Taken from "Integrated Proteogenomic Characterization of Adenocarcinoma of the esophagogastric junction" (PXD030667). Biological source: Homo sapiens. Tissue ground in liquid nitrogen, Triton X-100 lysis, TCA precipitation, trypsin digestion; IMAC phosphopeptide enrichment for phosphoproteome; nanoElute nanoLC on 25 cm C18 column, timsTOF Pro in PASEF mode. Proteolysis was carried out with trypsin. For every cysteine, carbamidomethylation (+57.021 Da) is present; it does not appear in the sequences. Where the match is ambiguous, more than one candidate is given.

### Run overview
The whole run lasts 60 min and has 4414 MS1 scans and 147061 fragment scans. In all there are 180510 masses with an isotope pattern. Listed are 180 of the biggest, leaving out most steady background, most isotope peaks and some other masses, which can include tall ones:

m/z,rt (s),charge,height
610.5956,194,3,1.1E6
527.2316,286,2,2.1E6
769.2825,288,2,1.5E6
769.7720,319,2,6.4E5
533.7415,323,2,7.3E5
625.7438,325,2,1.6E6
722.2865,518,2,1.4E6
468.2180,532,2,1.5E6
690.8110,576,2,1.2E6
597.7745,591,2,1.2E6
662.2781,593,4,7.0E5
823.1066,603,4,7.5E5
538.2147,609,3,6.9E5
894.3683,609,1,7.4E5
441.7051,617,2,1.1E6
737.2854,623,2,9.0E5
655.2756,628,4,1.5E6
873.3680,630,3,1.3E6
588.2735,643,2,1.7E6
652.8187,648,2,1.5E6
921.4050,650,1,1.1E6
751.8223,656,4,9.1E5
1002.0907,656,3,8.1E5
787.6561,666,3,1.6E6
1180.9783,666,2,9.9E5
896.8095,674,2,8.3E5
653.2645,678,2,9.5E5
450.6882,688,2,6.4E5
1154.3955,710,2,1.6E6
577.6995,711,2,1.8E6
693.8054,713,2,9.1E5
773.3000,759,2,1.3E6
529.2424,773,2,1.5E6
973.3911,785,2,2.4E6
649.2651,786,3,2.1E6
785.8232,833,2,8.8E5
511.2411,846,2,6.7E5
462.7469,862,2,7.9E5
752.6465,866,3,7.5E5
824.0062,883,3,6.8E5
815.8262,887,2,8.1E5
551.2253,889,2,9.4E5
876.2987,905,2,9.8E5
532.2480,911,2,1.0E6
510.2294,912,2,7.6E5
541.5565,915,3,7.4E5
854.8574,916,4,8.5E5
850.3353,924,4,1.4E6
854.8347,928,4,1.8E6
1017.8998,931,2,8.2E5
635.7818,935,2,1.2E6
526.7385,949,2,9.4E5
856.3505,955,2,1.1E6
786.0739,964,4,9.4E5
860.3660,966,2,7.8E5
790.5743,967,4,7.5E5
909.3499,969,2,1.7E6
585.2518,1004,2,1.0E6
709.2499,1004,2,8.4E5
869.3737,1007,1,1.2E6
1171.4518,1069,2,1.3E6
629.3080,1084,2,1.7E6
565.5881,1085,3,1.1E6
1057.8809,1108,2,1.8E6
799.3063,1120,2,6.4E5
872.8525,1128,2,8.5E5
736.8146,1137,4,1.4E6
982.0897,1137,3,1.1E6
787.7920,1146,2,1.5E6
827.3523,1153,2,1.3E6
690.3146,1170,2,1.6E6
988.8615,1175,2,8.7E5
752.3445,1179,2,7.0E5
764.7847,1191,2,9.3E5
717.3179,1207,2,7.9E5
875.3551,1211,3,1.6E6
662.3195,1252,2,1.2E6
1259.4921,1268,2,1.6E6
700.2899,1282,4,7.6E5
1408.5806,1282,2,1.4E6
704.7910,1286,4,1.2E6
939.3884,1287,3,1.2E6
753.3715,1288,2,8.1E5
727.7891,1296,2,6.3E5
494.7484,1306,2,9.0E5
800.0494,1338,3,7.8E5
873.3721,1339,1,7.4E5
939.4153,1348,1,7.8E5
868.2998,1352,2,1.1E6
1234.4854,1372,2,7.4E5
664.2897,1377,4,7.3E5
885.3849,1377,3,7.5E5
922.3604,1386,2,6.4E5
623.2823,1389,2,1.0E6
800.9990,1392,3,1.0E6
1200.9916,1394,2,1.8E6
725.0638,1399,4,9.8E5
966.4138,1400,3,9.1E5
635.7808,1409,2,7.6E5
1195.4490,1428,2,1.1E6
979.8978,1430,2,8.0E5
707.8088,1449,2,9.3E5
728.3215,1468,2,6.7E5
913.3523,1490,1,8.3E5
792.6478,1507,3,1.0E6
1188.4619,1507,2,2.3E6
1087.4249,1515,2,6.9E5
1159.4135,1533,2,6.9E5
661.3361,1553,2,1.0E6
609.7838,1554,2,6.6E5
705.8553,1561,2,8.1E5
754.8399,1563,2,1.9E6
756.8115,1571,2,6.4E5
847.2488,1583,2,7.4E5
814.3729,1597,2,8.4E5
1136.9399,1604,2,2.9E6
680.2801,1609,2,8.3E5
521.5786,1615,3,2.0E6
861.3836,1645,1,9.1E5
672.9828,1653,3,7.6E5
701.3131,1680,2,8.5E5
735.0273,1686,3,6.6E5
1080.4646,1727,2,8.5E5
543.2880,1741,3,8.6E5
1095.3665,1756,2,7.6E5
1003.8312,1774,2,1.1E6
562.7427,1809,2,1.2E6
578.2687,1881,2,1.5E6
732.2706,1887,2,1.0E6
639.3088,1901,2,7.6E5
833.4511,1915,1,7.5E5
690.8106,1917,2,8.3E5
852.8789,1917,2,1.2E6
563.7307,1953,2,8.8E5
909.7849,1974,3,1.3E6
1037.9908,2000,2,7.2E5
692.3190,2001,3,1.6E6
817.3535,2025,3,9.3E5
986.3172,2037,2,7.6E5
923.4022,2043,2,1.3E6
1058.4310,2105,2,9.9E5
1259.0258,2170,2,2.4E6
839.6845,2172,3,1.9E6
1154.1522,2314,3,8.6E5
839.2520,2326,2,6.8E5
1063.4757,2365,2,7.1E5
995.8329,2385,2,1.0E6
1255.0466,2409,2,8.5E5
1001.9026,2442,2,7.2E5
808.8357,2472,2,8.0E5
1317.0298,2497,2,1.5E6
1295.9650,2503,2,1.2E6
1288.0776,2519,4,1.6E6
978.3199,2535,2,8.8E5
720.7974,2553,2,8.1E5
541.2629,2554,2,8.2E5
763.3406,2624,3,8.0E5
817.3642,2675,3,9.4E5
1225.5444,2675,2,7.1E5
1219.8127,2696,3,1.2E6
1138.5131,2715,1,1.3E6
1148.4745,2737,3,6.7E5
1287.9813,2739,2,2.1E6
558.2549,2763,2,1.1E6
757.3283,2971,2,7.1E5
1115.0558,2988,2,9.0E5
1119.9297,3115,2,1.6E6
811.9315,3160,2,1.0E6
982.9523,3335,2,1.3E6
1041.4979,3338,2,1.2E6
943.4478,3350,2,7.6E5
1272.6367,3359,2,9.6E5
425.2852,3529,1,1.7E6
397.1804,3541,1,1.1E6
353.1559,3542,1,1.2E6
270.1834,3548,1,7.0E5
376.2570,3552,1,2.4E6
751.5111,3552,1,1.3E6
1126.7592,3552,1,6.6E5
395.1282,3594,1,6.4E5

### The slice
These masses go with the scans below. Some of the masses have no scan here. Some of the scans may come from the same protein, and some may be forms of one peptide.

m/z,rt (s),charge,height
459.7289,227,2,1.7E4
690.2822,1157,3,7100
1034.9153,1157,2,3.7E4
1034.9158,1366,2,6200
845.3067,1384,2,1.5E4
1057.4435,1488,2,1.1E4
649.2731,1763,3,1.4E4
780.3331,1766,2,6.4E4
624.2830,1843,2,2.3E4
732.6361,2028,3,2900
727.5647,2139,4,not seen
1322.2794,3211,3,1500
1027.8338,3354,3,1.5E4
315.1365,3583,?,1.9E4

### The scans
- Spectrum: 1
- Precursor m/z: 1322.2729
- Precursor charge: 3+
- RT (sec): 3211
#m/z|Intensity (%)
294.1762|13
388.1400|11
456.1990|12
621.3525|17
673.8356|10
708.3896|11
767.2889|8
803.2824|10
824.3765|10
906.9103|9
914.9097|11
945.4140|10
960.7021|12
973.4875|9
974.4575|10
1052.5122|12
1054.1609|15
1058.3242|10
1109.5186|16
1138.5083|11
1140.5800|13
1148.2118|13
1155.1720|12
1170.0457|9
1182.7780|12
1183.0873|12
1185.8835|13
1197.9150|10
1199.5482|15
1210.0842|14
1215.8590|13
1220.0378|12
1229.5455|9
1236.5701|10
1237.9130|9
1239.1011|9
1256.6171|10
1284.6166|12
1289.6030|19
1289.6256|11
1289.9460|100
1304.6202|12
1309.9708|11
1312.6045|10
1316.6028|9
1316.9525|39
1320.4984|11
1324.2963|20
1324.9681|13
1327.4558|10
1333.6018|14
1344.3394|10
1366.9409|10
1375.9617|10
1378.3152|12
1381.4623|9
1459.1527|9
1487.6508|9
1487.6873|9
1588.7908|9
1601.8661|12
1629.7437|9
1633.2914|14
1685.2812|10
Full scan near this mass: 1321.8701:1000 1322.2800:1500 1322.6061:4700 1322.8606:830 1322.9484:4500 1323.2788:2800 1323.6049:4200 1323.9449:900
Best candidate: AWLLHSGPEGPGTLDTDDRSEQEGSTLSVIS(ph)ATSSAGR (15%) or AWLLHSGPEGPGTLDTDDRSEQEGSTLS(ph)VISATSSAGR (10%) or AWLLHSGPEGPGTLDTDDRSEQEGSTLSVISATS(ph)SAGR (10%) or AWLLHSGPEGPGTLDTDDRSEQEGSTLSVISATSS(ph)AGR (5%) or another sequence or form (60%)
The peaks do not settle the modification site.
Annotated peaks (first sequence): y_21 2+ 1109.5186, y_28 2+ 1459.1527, y_29 2+ 1487.6508, y_36 3+ 1236.5701, b_5 621.3525, b_6 708.3896, y_9-H2O 2+ 456.1990, y_13-NH3 1312.6045, b_9-H2O 973.4875, b_32-H2O 2+ 1685.2812, p-H3PO4 3+ 1289.6256, p-NH3 3+ 1316.6028

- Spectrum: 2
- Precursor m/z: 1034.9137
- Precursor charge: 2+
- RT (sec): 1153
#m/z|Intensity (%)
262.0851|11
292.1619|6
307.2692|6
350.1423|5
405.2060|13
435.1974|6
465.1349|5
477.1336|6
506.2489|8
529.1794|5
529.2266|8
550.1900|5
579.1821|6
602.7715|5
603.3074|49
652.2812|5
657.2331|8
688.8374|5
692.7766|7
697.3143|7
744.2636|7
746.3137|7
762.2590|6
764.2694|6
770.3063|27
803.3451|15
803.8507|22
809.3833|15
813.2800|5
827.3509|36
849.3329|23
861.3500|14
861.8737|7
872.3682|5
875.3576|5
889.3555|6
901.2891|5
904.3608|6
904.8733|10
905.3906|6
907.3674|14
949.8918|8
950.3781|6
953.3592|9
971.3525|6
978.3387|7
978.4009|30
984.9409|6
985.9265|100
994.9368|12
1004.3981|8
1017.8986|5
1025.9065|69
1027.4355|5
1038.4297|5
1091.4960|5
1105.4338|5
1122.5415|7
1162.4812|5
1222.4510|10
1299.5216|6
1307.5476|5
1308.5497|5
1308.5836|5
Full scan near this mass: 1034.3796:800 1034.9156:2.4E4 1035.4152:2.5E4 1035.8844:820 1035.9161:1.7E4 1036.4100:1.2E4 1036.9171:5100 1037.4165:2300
Best candidate: TCSDGGPSSELAHS(ph)PTNSGK (99%)
Annotated peaks: y_4 405.2060, y_5 506.2489, y_6 603.3074, y_7 770.3063, y_8 907.3674, y_9 978.4009, y_10 1091.4960, y_12 1307.5476, y_14 2+ 746.3137, y_16 2+ 803.3451, y_18 2+ 904.3608, b_2 262.0851, b_8 762.2590, b_10 978.3387, b_12 1162.4812, b_13 1299.5216, y_8-H3PO4 809.3833, y_8-H2O 889.3555, y_11-H3PO4 1122.5415, b_7-H2O 657.2331, b_8-H2O 744.2636, b_19-NH3 2+ 953.3592, p-H3PO4 2+ 985.9265, p-H2O 2+ 1025.9065, y_16 2+ 13C 803.8507, y_12 13C 1308.5497

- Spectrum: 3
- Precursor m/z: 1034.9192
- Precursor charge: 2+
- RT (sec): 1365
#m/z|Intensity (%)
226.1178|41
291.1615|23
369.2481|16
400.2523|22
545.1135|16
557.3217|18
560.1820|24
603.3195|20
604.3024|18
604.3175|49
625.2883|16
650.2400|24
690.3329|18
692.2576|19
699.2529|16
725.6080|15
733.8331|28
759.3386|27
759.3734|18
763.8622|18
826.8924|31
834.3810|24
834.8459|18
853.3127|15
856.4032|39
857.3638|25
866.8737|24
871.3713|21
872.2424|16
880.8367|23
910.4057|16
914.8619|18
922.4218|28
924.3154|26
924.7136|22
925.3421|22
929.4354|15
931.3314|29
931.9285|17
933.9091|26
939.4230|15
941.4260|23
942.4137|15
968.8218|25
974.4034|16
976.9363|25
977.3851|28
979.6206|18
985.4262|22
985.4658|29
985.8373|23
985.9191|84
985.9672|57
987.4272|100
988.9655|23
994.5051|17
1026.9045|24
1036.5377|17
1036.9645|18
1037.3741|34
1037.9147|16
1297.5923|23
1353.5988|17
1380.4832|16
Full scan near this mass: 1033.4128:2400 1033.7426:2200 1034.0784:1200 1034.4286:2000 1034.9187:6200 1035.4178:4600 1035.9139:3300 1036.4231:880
Best candidate: T(ph)CSDGGPSSELAHSPTNSGK (50%) or TCSDGGPSSELAHS(ph)PTNSGK (5%) or another sequence or form (45%)
The peaks do not settle the modification site.
Annotated peaks (first sequence): y_3 291.1615, y_6 603.3195, y_7 690.3329, y_10-NH3 994.5051, y_13-NH3 1297.5923, b_6-H3PO4 560.1820, b_17-H2O 2+ 880.8367, p-H3PO4 2+ 985.9191

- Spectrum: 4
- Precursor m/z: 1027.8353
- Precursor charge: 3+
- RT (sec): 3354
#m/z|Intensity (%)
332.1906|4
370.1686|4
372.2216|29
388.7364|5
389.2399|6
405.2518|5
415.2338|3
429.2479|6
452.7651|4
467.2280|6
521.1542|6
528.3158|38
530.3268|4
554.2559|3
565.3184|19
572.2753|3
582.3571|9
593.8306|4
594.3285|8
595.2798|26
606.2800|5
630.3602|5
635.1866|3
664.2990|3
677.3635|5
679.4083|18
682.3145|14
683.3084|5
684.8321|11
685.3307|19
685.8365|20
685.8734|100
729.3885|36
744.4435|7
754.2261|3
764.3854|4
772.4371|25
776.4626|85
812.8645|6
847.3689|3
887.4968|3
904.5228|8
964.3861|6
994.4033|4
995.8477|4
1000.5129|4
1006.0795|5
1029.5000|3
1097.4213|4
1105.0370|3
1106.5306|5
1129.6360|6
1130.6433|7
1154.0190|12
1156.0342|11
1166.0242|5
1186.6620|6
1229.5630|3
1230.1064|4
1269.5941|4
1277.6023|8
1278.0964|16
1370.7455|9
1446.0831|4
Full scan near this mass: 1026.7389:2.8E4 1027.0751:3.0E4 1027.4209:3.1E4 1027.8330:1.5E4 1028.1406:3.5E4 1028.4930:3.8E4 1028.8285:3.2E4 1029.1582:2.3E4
Best candidate: LFAPVPFPSGS(ph)TEDVSPSGPQQPPPLPQK (35%) or LFAPVPFPS(ph)GSTEDVSPSGPQQPPPLPQK (30%) or LFAPVPFPSGST(ph)EDVSPSGPQQPPPLPQK (15%) or LFAPVPFPSGSTEDVS(ph)PSGPQQPPPLPQK (10%)
The peaks do not settle the modification site.
Annotated peaks (first sequence): y_3 372.2216, y_5 582.3571, y_6 679.4083, y_7 776.4626, y_7 2+ 388.7364, y_8 904.5228, y_8 2+ 452.7651, y_10 1129.6360, y_10 2+ 565.3184, y_11 1186.6620, y_11 2+ 593.8306, y_13 1370.7455, y_13 2+ 685.8734, y_14 2+ 729.3885, y_24 2+ 1277.6023, b_3 332.1906, b_4 429.2479, b_5 528.3158, b_7 772.4371, y_8-NH3 887.4968, y_13-NH3 2+ 677.3635, y_22-H3PO4 2+ 1106.5306, a_7 744.4435, int. SGPQ 370.1686, int. FAPV 415.2338, int. PSGPQQ 595.2798, int. PPPLPQ 630.3602, y_10 13C 1130.6433, y_24 2+ 13C 1278.0964

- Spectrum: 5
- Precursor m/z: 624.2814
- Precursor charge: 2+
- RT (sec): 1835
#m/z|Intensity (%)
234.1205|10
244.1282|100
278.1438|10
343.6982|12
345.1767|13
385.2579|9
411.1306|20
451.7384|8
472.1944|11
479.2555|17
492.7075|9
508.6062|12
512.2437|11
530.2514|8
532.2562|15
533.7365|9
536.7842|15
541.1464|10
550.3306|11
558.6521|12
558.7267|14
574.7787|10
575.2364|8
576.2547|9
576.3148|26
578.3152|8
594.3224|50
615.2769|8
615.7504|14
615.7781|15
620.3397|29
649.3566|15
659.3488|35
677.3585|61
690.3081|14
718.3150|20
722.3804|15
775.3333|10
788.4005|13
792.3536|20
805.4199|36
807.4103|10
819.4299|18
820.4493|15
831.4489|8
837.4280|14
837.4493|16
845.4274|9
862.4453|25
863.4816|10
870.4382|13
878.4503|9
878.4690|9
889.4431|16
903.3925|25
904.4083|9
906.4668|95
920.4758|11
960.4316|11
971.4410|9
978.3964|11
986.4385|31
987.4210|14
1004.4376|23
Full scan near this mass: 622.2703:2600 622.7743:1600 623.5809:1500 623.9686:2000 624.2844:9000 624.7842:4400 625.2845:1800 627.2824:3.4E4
Best candidate: T(ph)QTPPLGQTPQ (55%) or TQT(ph)PPLGQTPQ (45%)
The peaks do not settle the modification site.
Annotated peaks (first sequence): y_2 244.1282, y_3 345.1767, y_5 530.2514, y_8 837.4493, b_3 411.1306, b_6 718.3150, b_7 775.3333, b_8 903.3925, b_9 1004.4376, y_5-H2O 512.2437, y_7-H2O 722.3804, y_8-H2O 819.4299, y_9-H2O 920.4758, b_6-H3PO4 620.3397, b_7-H3PO4 677.3585, b_8-H3PO4 805.4199, b_9-H3PO4 906.4668, b_9-H2O 986.4385, b_9-NH3 987.4210, p-H2O 2+ 615.2769, p-NH3 2+ 615.7781, int. PPLGQT 594.3224

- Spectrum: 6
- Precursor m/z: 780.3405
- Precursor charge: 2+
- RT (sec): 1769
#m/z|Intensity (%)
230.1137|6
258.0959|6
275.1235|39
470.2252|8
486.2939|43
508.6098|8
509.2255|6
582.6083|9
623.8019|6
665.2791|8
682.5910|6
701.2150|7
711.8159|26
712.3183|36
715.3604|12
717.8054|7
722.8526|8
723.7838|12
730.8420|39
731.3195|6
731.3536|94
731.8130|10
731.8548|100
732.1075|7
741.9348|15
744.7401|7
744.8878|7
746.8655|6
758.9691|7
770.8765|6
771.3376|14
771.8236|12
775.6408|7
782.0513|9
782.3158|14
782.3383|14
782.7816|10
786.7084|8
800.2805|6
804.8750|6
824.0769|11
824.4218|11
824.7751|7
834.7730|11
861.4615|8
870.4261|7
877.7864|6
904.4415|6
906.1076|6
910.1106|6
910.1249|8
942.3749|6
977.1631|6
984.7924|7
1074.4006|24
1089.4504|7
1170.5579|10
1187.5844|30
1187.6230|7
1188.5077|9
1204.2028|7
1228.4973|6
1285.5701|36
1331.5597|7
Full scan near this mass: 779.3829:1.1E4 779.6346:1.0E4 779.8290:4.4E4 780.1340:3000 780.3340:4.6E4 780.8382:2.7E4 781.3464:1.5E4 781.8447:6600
Best candidate: HHPVFS(ph)SSDPLEK (50%) or HHPVFSS(ph)SDPLEK (30%) or HHPVFSSS(ph)DPLEK (20%)
The peaks do not settle the modification site.
Annotated peaks (first sequence): y_4 486.2939, y_8 942.3749, y_9 1089.4504, y_10 1188.5077, y_11 1285.5701, y_12 2+ 711.8159, b_2 275.1235, b_9 1074.4006, y_11-H3PO4 1187.5844, p-H3PO4 2+ 731.3536, p-H2O 2+ 771.3376, p-NH3 2+ 771.8236, y_12 2+ 13C 712.3183, p-H3PO4 2+ 13C 731.8548

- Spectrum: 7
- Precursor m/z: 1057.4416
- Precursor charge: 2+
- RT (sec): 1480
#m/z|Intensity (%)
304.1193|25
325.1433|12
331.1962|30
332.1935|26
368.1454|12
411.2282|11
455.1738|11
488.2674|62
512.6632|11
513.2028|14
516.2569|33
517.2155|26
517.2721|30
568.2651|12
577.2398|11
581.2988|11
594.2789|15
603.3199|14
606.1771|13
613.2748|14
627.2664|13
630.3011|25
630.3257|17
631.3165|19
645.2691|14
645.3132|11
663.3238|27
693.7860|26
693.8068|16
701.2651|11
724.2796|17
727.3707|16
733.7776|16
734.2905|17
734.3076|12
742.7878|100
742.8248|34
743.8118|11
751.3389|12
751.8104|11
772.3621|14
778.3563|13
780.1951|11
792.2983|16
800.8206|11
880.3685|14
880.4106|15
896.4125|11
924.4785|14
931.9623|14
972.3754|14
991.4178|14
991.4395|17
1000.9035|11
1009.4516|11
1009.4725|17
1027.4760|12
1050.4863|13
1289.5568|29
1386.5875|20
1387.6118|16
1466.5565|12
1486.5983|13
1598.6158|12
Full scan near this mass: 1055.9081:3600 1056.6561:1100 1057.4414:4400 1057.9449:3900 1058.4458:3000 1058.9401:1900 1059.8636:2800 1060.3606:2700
Best candidate: ISSEVNPPS(ph)DETDSSSAPSK (50%) or ISSEVNPPSDET(ph)DSSSAPSK (30%) or another sequence or form (20%)
The peaks do not settle the modification site.
Annotated peaks (first sequence): y_3 331.1962, y_7 663.3238, y_8 778.3563, y_14 2+ 742.7878, y_15 1598.6158, y_19 2+ 1000.9035, b_5 516.2569, b_6 630.3011, b_7 727.3707, b_9 991.4178, y_7-H2O 645.3132, y_13-H3PO4 1289.5568, y_13-H3PO4 2+ 645.2691, y_14-H3PO4 1386.5875, y_14-H2O 1466.5565, y_14-H3PO4 2+ 693.8068, y_14-H2O 2+ 733.7776, y_14-NH3 2+ 734.2905, b_6-NH3 613.2748, a_5 488.2674, int. PPS(ph)DE 606.1771

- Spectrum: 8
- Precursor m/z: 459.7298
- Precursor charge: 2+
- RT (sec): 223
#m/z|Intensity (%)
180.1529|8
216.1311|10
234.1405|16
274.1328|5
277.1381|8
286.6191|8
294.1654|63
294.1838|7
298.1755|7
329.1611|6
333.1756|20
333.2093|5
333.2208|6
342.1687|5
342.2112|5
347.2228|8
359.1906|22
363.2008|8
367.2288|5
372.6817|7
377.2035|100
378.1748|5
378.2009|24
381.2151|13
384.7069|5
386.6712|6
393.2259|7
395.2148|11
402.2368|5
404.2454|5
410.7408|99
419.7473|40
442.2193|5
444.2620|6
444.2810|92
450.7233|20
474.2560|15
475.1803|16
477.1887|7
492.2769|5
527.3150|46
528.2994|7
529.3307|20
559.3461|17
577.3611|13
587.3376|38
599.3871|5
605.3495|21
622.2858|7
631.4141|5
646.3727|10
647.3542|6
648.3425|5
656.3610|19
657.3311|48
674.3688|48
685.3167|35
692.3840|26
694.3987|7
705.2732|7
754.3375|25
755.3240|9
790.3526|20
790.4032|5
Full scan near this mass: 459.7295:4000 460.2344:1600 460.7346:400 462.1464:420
Best candidate: RHT(ph)PLSK (99%)
Annotated peaks: y_2 234.1405, y_3 347.2228, y_4 444.2810, b_2 294.1654, b_3 475.1803, b_4 2+ 286.6191, b_5 685.3167, b_6 2+ 386.6712, y_2-H2O 216.1311, y_5-H3PO4 527.3150, y_6-H2O 2+ 372.6817, b_2-NH3 277.1381, b_3-H3PO4 377.2035, b_4-H3PO4 474.2560, b_5-H3PO4 587.3376, b_6-H3PO4 674.3688, b_6-H2O 754.3375, b_6-NH3 755.3240, p-H3PO4 2+ 410.7408, p-H2O 2+ 450.7233, int. PLS 298.1755

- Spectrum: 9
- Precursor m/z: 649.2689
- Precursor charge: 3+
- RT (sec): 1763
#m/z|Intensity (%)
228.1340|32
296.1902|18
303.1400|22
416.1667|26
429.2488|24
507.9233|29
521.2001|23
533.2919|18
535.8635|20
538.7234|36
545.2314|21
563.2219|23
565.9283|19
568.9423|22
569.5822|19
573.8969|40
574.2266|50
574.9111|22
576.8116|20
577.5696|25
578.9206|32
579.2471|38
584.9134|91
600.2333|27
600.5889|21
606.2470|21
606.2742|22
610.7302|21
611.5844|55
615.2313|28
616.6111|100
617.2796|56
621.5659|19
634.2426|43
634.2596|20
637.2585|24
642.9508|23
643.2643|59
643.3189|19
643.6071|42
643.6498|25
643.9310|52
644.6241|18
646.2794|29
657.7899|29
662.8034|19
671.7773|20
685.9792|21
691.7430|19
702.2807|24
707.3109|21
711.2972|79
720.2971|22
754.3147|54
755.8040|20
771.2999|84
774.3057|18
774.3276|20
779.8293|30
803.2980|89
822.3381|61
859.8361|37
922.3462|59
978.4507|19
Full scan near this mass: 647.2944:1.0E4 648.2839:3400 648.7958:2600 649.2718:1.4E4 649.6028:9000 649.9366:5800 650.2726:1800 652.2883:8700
Best candidate: LNLSHS(ph)ETNVHDESHF (50%) or LNLSHSET(ph)NVHDESHF (10%) or LNLS(ph)HSETNVHDESHF (5%) or another sequence or form (35%)
The peaks do not settle the modification site.
Annotated peaks (first sequence): y_2 303.1400, y_5 634.2426, y_6 771.2999, y_13 2+ 803.2980, y_13 3+ 535.8635, y_14 2+ 859.8361, b_2 228.1340, b_9 2+ 538.7234, b_14 2+ 822.3381, y_13-H3PO4 2+ 754.3147, b_9-H3PO4 978.4507, b_10-H2O 2+ 579.2471, p-H3PO4 3+ 616.6111, p-H2O 3+ 643.2643, p-NH3 3+ 643.6071

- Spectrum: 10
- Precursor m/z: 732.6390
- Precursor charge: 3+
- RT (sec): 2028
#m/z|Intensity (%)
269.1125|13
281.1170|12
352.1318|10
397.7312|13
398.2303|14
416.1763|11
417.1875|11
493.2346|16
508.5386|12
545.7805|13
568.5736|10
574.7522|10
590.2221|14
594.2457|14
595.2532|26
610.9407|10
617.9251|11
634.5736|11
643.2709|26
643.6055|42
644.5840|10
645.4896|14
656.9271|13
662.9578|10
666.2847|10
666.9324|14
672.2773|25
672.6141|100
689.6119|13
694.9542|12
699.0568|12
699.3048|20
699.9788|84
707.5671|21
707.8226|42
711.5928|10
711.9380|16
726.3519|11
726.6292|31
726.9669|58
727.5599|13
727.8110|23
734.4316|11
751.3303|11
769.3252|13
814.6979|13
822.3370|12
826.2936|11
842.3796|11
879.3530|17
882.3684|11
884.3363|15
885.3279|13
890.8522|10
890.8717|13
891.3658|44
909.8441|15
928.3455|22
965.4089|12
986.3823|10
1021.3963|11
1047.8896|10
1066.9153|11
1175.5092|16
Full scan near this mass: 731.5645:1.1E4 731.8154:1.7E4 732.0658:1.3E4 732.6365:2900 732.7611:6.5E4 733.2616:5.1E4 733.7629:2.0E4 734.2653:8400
Best candidate: LNLSHS(ph)ETNVHDESHFSY (30%) or LNLS(ph)HSETNVHDESHFSY (15%) or LNLSHSET(ph)NVHDESHFSY (10%) or another sequence or form (45%)
The peaks do not settle the modification site.
Annotated peaks (first sequence): y_2 269.1125, y_3 416.1763, y_6 769.3252, y_7 884.3363, y_8 1021.3963, y_15 2+ 928.3455, y_16 3+ 656.9271, b_10 1175.5092, b_14 2+ 822.3370, b_15 2+ 890.8717, y_15-H3PO4 2+ 879.3530, p-H3PO4 3+ 699.9788, p-H2O 3+ 726.6292, p-NH3 3+ 726.9669

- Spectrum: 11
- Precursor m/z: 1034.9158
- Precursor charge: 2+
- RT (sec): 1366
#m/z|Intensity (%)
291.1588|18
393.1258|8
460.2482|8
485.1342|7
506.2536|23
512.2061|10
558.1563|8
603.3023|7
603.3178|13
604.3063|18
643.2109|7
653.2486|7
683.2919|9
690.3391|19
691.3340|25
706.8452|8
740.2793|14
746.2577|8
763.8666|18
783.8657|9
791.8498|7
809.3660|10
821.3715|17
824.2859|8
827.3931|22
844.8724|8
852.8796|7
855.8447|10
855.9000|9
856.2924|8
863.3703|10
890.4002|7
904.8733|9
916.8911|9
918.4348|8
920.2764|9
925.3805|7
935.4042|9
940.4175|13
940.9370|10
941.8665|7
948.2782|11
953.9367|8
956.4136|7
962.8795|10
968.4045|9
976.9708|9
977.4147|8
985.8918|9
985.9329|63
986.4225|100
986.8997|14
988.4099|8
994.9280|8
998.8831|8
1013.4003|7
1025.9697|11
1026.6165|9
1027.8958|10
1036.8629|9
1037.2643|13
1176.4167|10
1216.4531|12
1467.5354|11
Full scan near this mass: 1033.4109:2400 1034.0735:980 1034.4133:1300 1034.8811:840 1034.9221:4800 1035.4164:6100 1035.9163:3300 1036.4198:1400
Best candidate: TCSDGGPSS(ph)ELAHSPTNSGK (30%) or TCS(ph)DGGPSSELAHSPTNSGK (25%) or TCSDGGPS(ph)SELAHSPTNSGK (20%) or T(ph)CSDGGPSSELAHSPTNSGK (10%)
The peaks do not settle the modification site.
Annotated peaks (first sequence): y_5 506.2536, y_6 603.3023, y_7 690.3391, y_8 827.3931, y_19-H3PO4 2+ 935.4042, p-H3PO4 2+ 985.9329

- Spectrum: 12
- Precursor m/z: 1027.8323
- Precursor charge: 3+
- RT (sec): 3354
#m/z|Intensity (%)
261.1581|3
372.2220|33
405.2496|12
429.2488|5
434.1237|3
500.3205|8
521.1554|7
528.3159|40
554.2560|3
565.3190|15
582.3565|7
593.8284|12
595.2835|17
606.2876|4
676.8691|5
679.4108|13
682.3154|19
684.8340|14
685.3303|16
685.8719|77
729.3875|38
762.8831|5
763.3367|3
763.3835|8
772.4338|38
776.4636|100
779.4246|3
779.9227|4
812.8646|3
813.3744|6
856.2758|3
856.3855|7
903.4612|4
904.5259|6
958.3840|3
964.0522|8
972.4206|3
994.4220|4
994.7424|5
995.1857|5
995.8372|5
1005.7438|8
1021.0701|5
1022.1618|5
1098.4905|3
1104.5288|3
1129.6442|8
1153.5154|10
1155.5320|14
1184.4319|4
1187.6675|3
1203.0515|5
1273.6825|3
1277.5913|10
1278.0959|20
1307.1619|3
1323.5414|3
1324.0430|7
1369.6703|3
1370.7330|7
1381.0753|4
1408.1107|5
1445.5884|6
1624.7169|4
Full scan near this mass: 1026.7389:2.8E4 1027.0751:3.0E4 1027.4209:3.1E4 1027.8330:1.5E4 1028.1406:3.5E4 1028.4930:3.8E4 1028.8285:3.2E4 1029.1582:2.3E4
Best candidate: LFAPVPFPSGS(ph)TEDVSPSGPQQPPPLPQK (50%) or LFAPVPFPS(ph)GSTEDVSPSGPQQPPPLPQK (25%) or LFAPVPFPSGST(ph)EDVSPSGPQQPPPLPQK (20%)
The peaks do not settle the modification site.
Annotated peaks (first sequence): y_3 372.2220, y_5 582.3565, y_6 679.4108, y_7 776.4636, y_8 904.5259, y_10 2+ 565.3190, y_11 2+ 593.8284, y_12 1273.6825, y_13 1370.7330, y_13 2+ 685.8719, y_14 2+ 729.3875, y_22 2+ 1155.5320, y_24 2+ 1277.5913, b_2 261.1581, b_4 429.2488, b_5 528.3159, b_7 772.4338, b_15 1624.7169, y_13-H2O 2+ 676.8691, y_21-NH3 2+ 1098.4905, a_5 500.3205, p-NH3 3+ 1022.1618, int. PPPL 405.2496, int. PSGPQQ 595.2835, y_24 2+ 13C 1278.0959

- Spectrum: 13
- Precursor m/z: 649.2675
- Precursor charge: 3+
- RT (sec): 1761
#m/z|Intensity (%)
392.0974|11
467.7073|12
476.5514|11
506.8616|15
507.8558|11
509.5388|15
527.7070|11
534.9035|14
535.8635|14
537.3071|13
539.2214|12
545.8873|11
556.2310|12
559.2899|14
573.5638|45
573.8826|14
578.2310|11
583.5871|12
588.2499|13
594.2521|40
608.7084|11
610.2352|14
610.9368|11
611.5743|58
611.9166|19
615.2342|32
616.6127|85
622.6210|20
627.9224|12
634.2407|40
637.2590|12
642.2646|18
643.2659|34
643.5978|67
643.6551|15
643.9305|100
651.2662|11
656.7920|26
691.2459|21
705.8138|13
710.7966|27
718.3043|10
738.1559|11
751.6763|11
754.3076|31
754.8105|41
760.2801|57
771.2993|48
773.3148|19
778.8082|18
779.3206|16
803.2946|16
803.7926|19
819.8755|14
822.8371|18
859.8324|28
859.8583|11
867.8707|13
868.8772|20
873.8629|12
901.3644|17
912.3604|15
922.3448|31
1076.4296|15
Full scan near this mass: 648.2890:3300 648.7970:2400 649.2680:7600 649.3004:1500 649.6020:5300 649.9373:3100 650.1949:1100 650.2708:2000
Best candidate: LNLSHS(ph)ETNVHDESHF (80%) or LNLSHSET(ph)NVHDESHF (15%)
The peaks do not settle the modification site.
Annotated peaks (first sequence): y_5 634.2407, y_6 771.2993, y_11 2+ 691.2459, y_13 2+ 803.2946, y_13 3+ 535.8635, y_14 2+ 859.8324, y_15 3+ 611.5743, b_9 1076.4296, b_10 2+ 588.2499, b_11 2+ 656.7920, b_13 2+ 778.8082, y_11-H3PO4 2+ 642.2646, y_12-H3PO4 2+ 710.7966, y_13-H3PO4 2+ 754.3076, y_15-H3PO4 2+ 867.8707, p-H3PO4 3+ 616.6127, p-H2O 3+ 643.2659, p-NH3 3+ 643.5978, p-NH3 3+ 13C 643.9305, y_13-H3PO4 2+ 13C 754.8105, y_13 2+ 13C 803.7926

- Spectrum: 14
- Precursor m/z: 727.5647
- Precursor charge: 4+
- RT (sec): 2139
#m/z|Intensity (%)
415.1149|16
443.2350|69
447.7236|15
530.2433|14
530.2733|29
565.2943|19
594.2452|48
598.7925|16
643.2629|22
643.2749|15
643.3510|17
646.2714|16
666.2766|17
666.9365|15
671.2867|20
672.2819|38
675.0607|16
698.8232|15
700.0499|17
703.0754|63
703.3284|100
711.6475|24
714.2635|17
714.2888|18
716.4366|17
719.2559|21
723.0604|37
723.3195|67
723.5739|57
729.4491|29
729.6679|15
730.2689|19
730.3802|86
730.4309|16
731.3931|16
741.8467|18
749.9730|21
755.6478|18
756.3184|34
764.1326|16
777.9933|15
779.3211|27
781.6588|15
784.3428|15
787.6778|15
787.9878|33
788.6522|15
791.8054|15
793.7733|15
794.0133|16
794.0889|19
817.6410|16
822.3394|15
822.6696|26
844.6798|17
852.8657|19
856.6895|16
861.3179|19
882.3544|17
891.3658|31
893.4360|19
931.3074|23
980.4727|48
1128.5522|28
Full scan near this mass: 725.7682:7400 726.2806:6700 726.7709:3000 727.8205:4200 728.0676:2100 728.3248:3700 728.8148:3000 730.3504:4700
Best candidate: LNLS(ph)HSETNVHDESHFSYSLSPGNR (35%) or LNLSHS(ph)ETNVHDESHFSYSLSPGNR (30%) or LNLSHSET(ph)NVHDESHFSYSLSPGNR (15%) or LNLSHSETNVHDES(ph)HFSYSLSPGNR (10%)
The peaks do not settle the modification site.
Annotated peaks (first sequence): y_4 443.2350, y_5 530.2733, y_6 643.3510, y_7 730.3802, y_8 893.4360, y_9 980.4727, b_12 2+ 714.2888, b_14 2+ 822.3394, b_15 3+ 594.2452, b_16 3+ 643.2749, b_17 3+ 672.2819, b_19 3+ 755.6478, b_15-NH3 2+ 882.3544, p-H3PO4 4+ 703.0754, p-H2O 4+ 723.0604, p-NH3 4+ 723.3195, p-H3PO4 4+ 13C 703.3284, p-NH3 4+ 13C 723.5739

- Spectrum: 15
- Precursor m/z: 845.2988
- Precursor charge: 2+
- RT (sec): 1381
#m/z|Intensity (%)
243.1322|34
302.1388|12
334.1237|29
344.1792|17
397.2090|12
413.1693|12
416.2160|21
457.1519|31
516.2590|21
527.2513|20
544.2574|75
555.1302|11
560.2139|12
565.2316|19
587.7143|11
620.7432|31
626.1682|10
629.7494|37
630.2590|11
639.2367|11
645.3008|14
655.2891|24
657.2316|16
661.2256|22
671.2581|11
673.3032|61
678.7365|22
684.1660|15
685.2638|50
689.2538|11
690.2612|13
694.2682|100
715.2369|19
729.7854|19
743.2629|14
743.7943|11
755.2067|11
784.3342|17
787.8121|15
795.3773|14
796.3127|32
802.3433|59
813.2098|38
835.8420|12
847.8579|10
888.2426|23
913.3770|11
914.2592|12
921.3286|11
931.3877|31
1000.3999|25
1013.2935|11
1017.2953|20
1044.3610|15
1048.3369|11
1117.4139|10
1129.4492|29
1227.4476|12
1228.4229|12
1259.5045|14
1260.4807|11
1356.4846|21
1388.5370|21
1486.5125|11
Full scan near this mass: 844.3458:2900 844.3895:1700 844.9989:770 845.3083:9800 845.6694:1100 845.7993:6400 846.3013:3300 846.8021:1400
Best candidate: LETAEEEES(ph)EEEAD (99%)
Annotated peaks: y_3 334.1237, y_7 888.2426, y_8 1017.2953, b_2 243.1322, b_3 344.1792, b_5 544.2574, b_6 673.3032, b_7 802.3433, b_8 931.3877, b_10 1227.4476, b_11 1356.4846, y_6-H3PO4 661.2256, b_4-H2O 397.2090, b_6-H2O 655.2891, b_7-H2O 784.3342, b_8-H2O 913.3770, b_9-H3PO4 1000.3999, b_10-H3PO4 1129.4492, p-H3PO4 2+ 796.3127, int. EEES(ph) 555.1302

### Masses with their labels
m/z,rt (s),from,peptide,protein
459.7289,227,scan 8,RHT(ph)PLSK,SUMO3 (or a close relative)
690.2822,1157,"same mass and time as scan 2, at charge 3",TCSDGGPSSELAHS(ph)PTNSGK,PRAG1
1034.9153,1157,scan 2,TCSDGGPSSELAHS(ph)PTNSGK,PRAG1
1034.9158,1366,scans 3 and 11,T(ph)CSDGGPSSELAHSPTNSGK (only a guess),"PRAG1, if the peptide is right"
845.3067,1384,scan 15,LETAEEEES(ph)EEEAD,EIF4G2
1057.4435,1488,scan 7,ISSEVNPPS(ph)DETDSSSAPSK (uncertain),"EIF4G2, if the peptide is right"
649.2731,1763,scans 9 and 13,LNLSHS(ph)ETNVHDESHF (site uncertain),PRAG1
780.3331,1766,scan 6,HHPVFS(ph)SSDPLEK (site uncertain),PRAG1
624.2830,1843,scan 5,T(ph)QTPPLGQTPQ (site uncertain),EIF4G2
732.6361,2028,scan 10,LNLSHS(ph)ETNVHDESHFSY (only a guess),"PRAG1, if the peptide is right"
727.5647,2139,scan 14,LNLS(ph)HSETNVHDESHFSYSLSPGNR (site uncertain),PRAG1
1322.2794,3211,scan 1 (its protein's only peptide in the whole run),AWLLHSGPEGPGTLDTDDRSEQEGSTLSVIS(ph)ATSSAGR (only a guess),"AP5Z1, if the peptide is right (rests on one peptide)"
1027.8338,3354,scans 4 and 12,LFAPVPFPSGS(ph)TEDVSPSGPQQPPPLPQK (site uncertain),PRAG1
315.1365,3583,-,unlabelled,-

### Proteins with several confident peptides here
- Scans 2, 4, 6, 11, 12, 13 and 14: 5 peptides of Inactive tyrosine-protein kinase PRAG1 (PRAG1, Q86YV5). These scans cover residues 769-788, 790-818 and 847-884 of its 1406 residues. Scans 3, 9 and 10 may belong here too.
- Scans 5 and 15: 2 peptides of Eukaryotic translation initiation factor 4 gamma 2 (EIF4G2, P78344). These scans cover residues 506-516 and 894-907 of its 907 residues. Scan 7 may belong here too.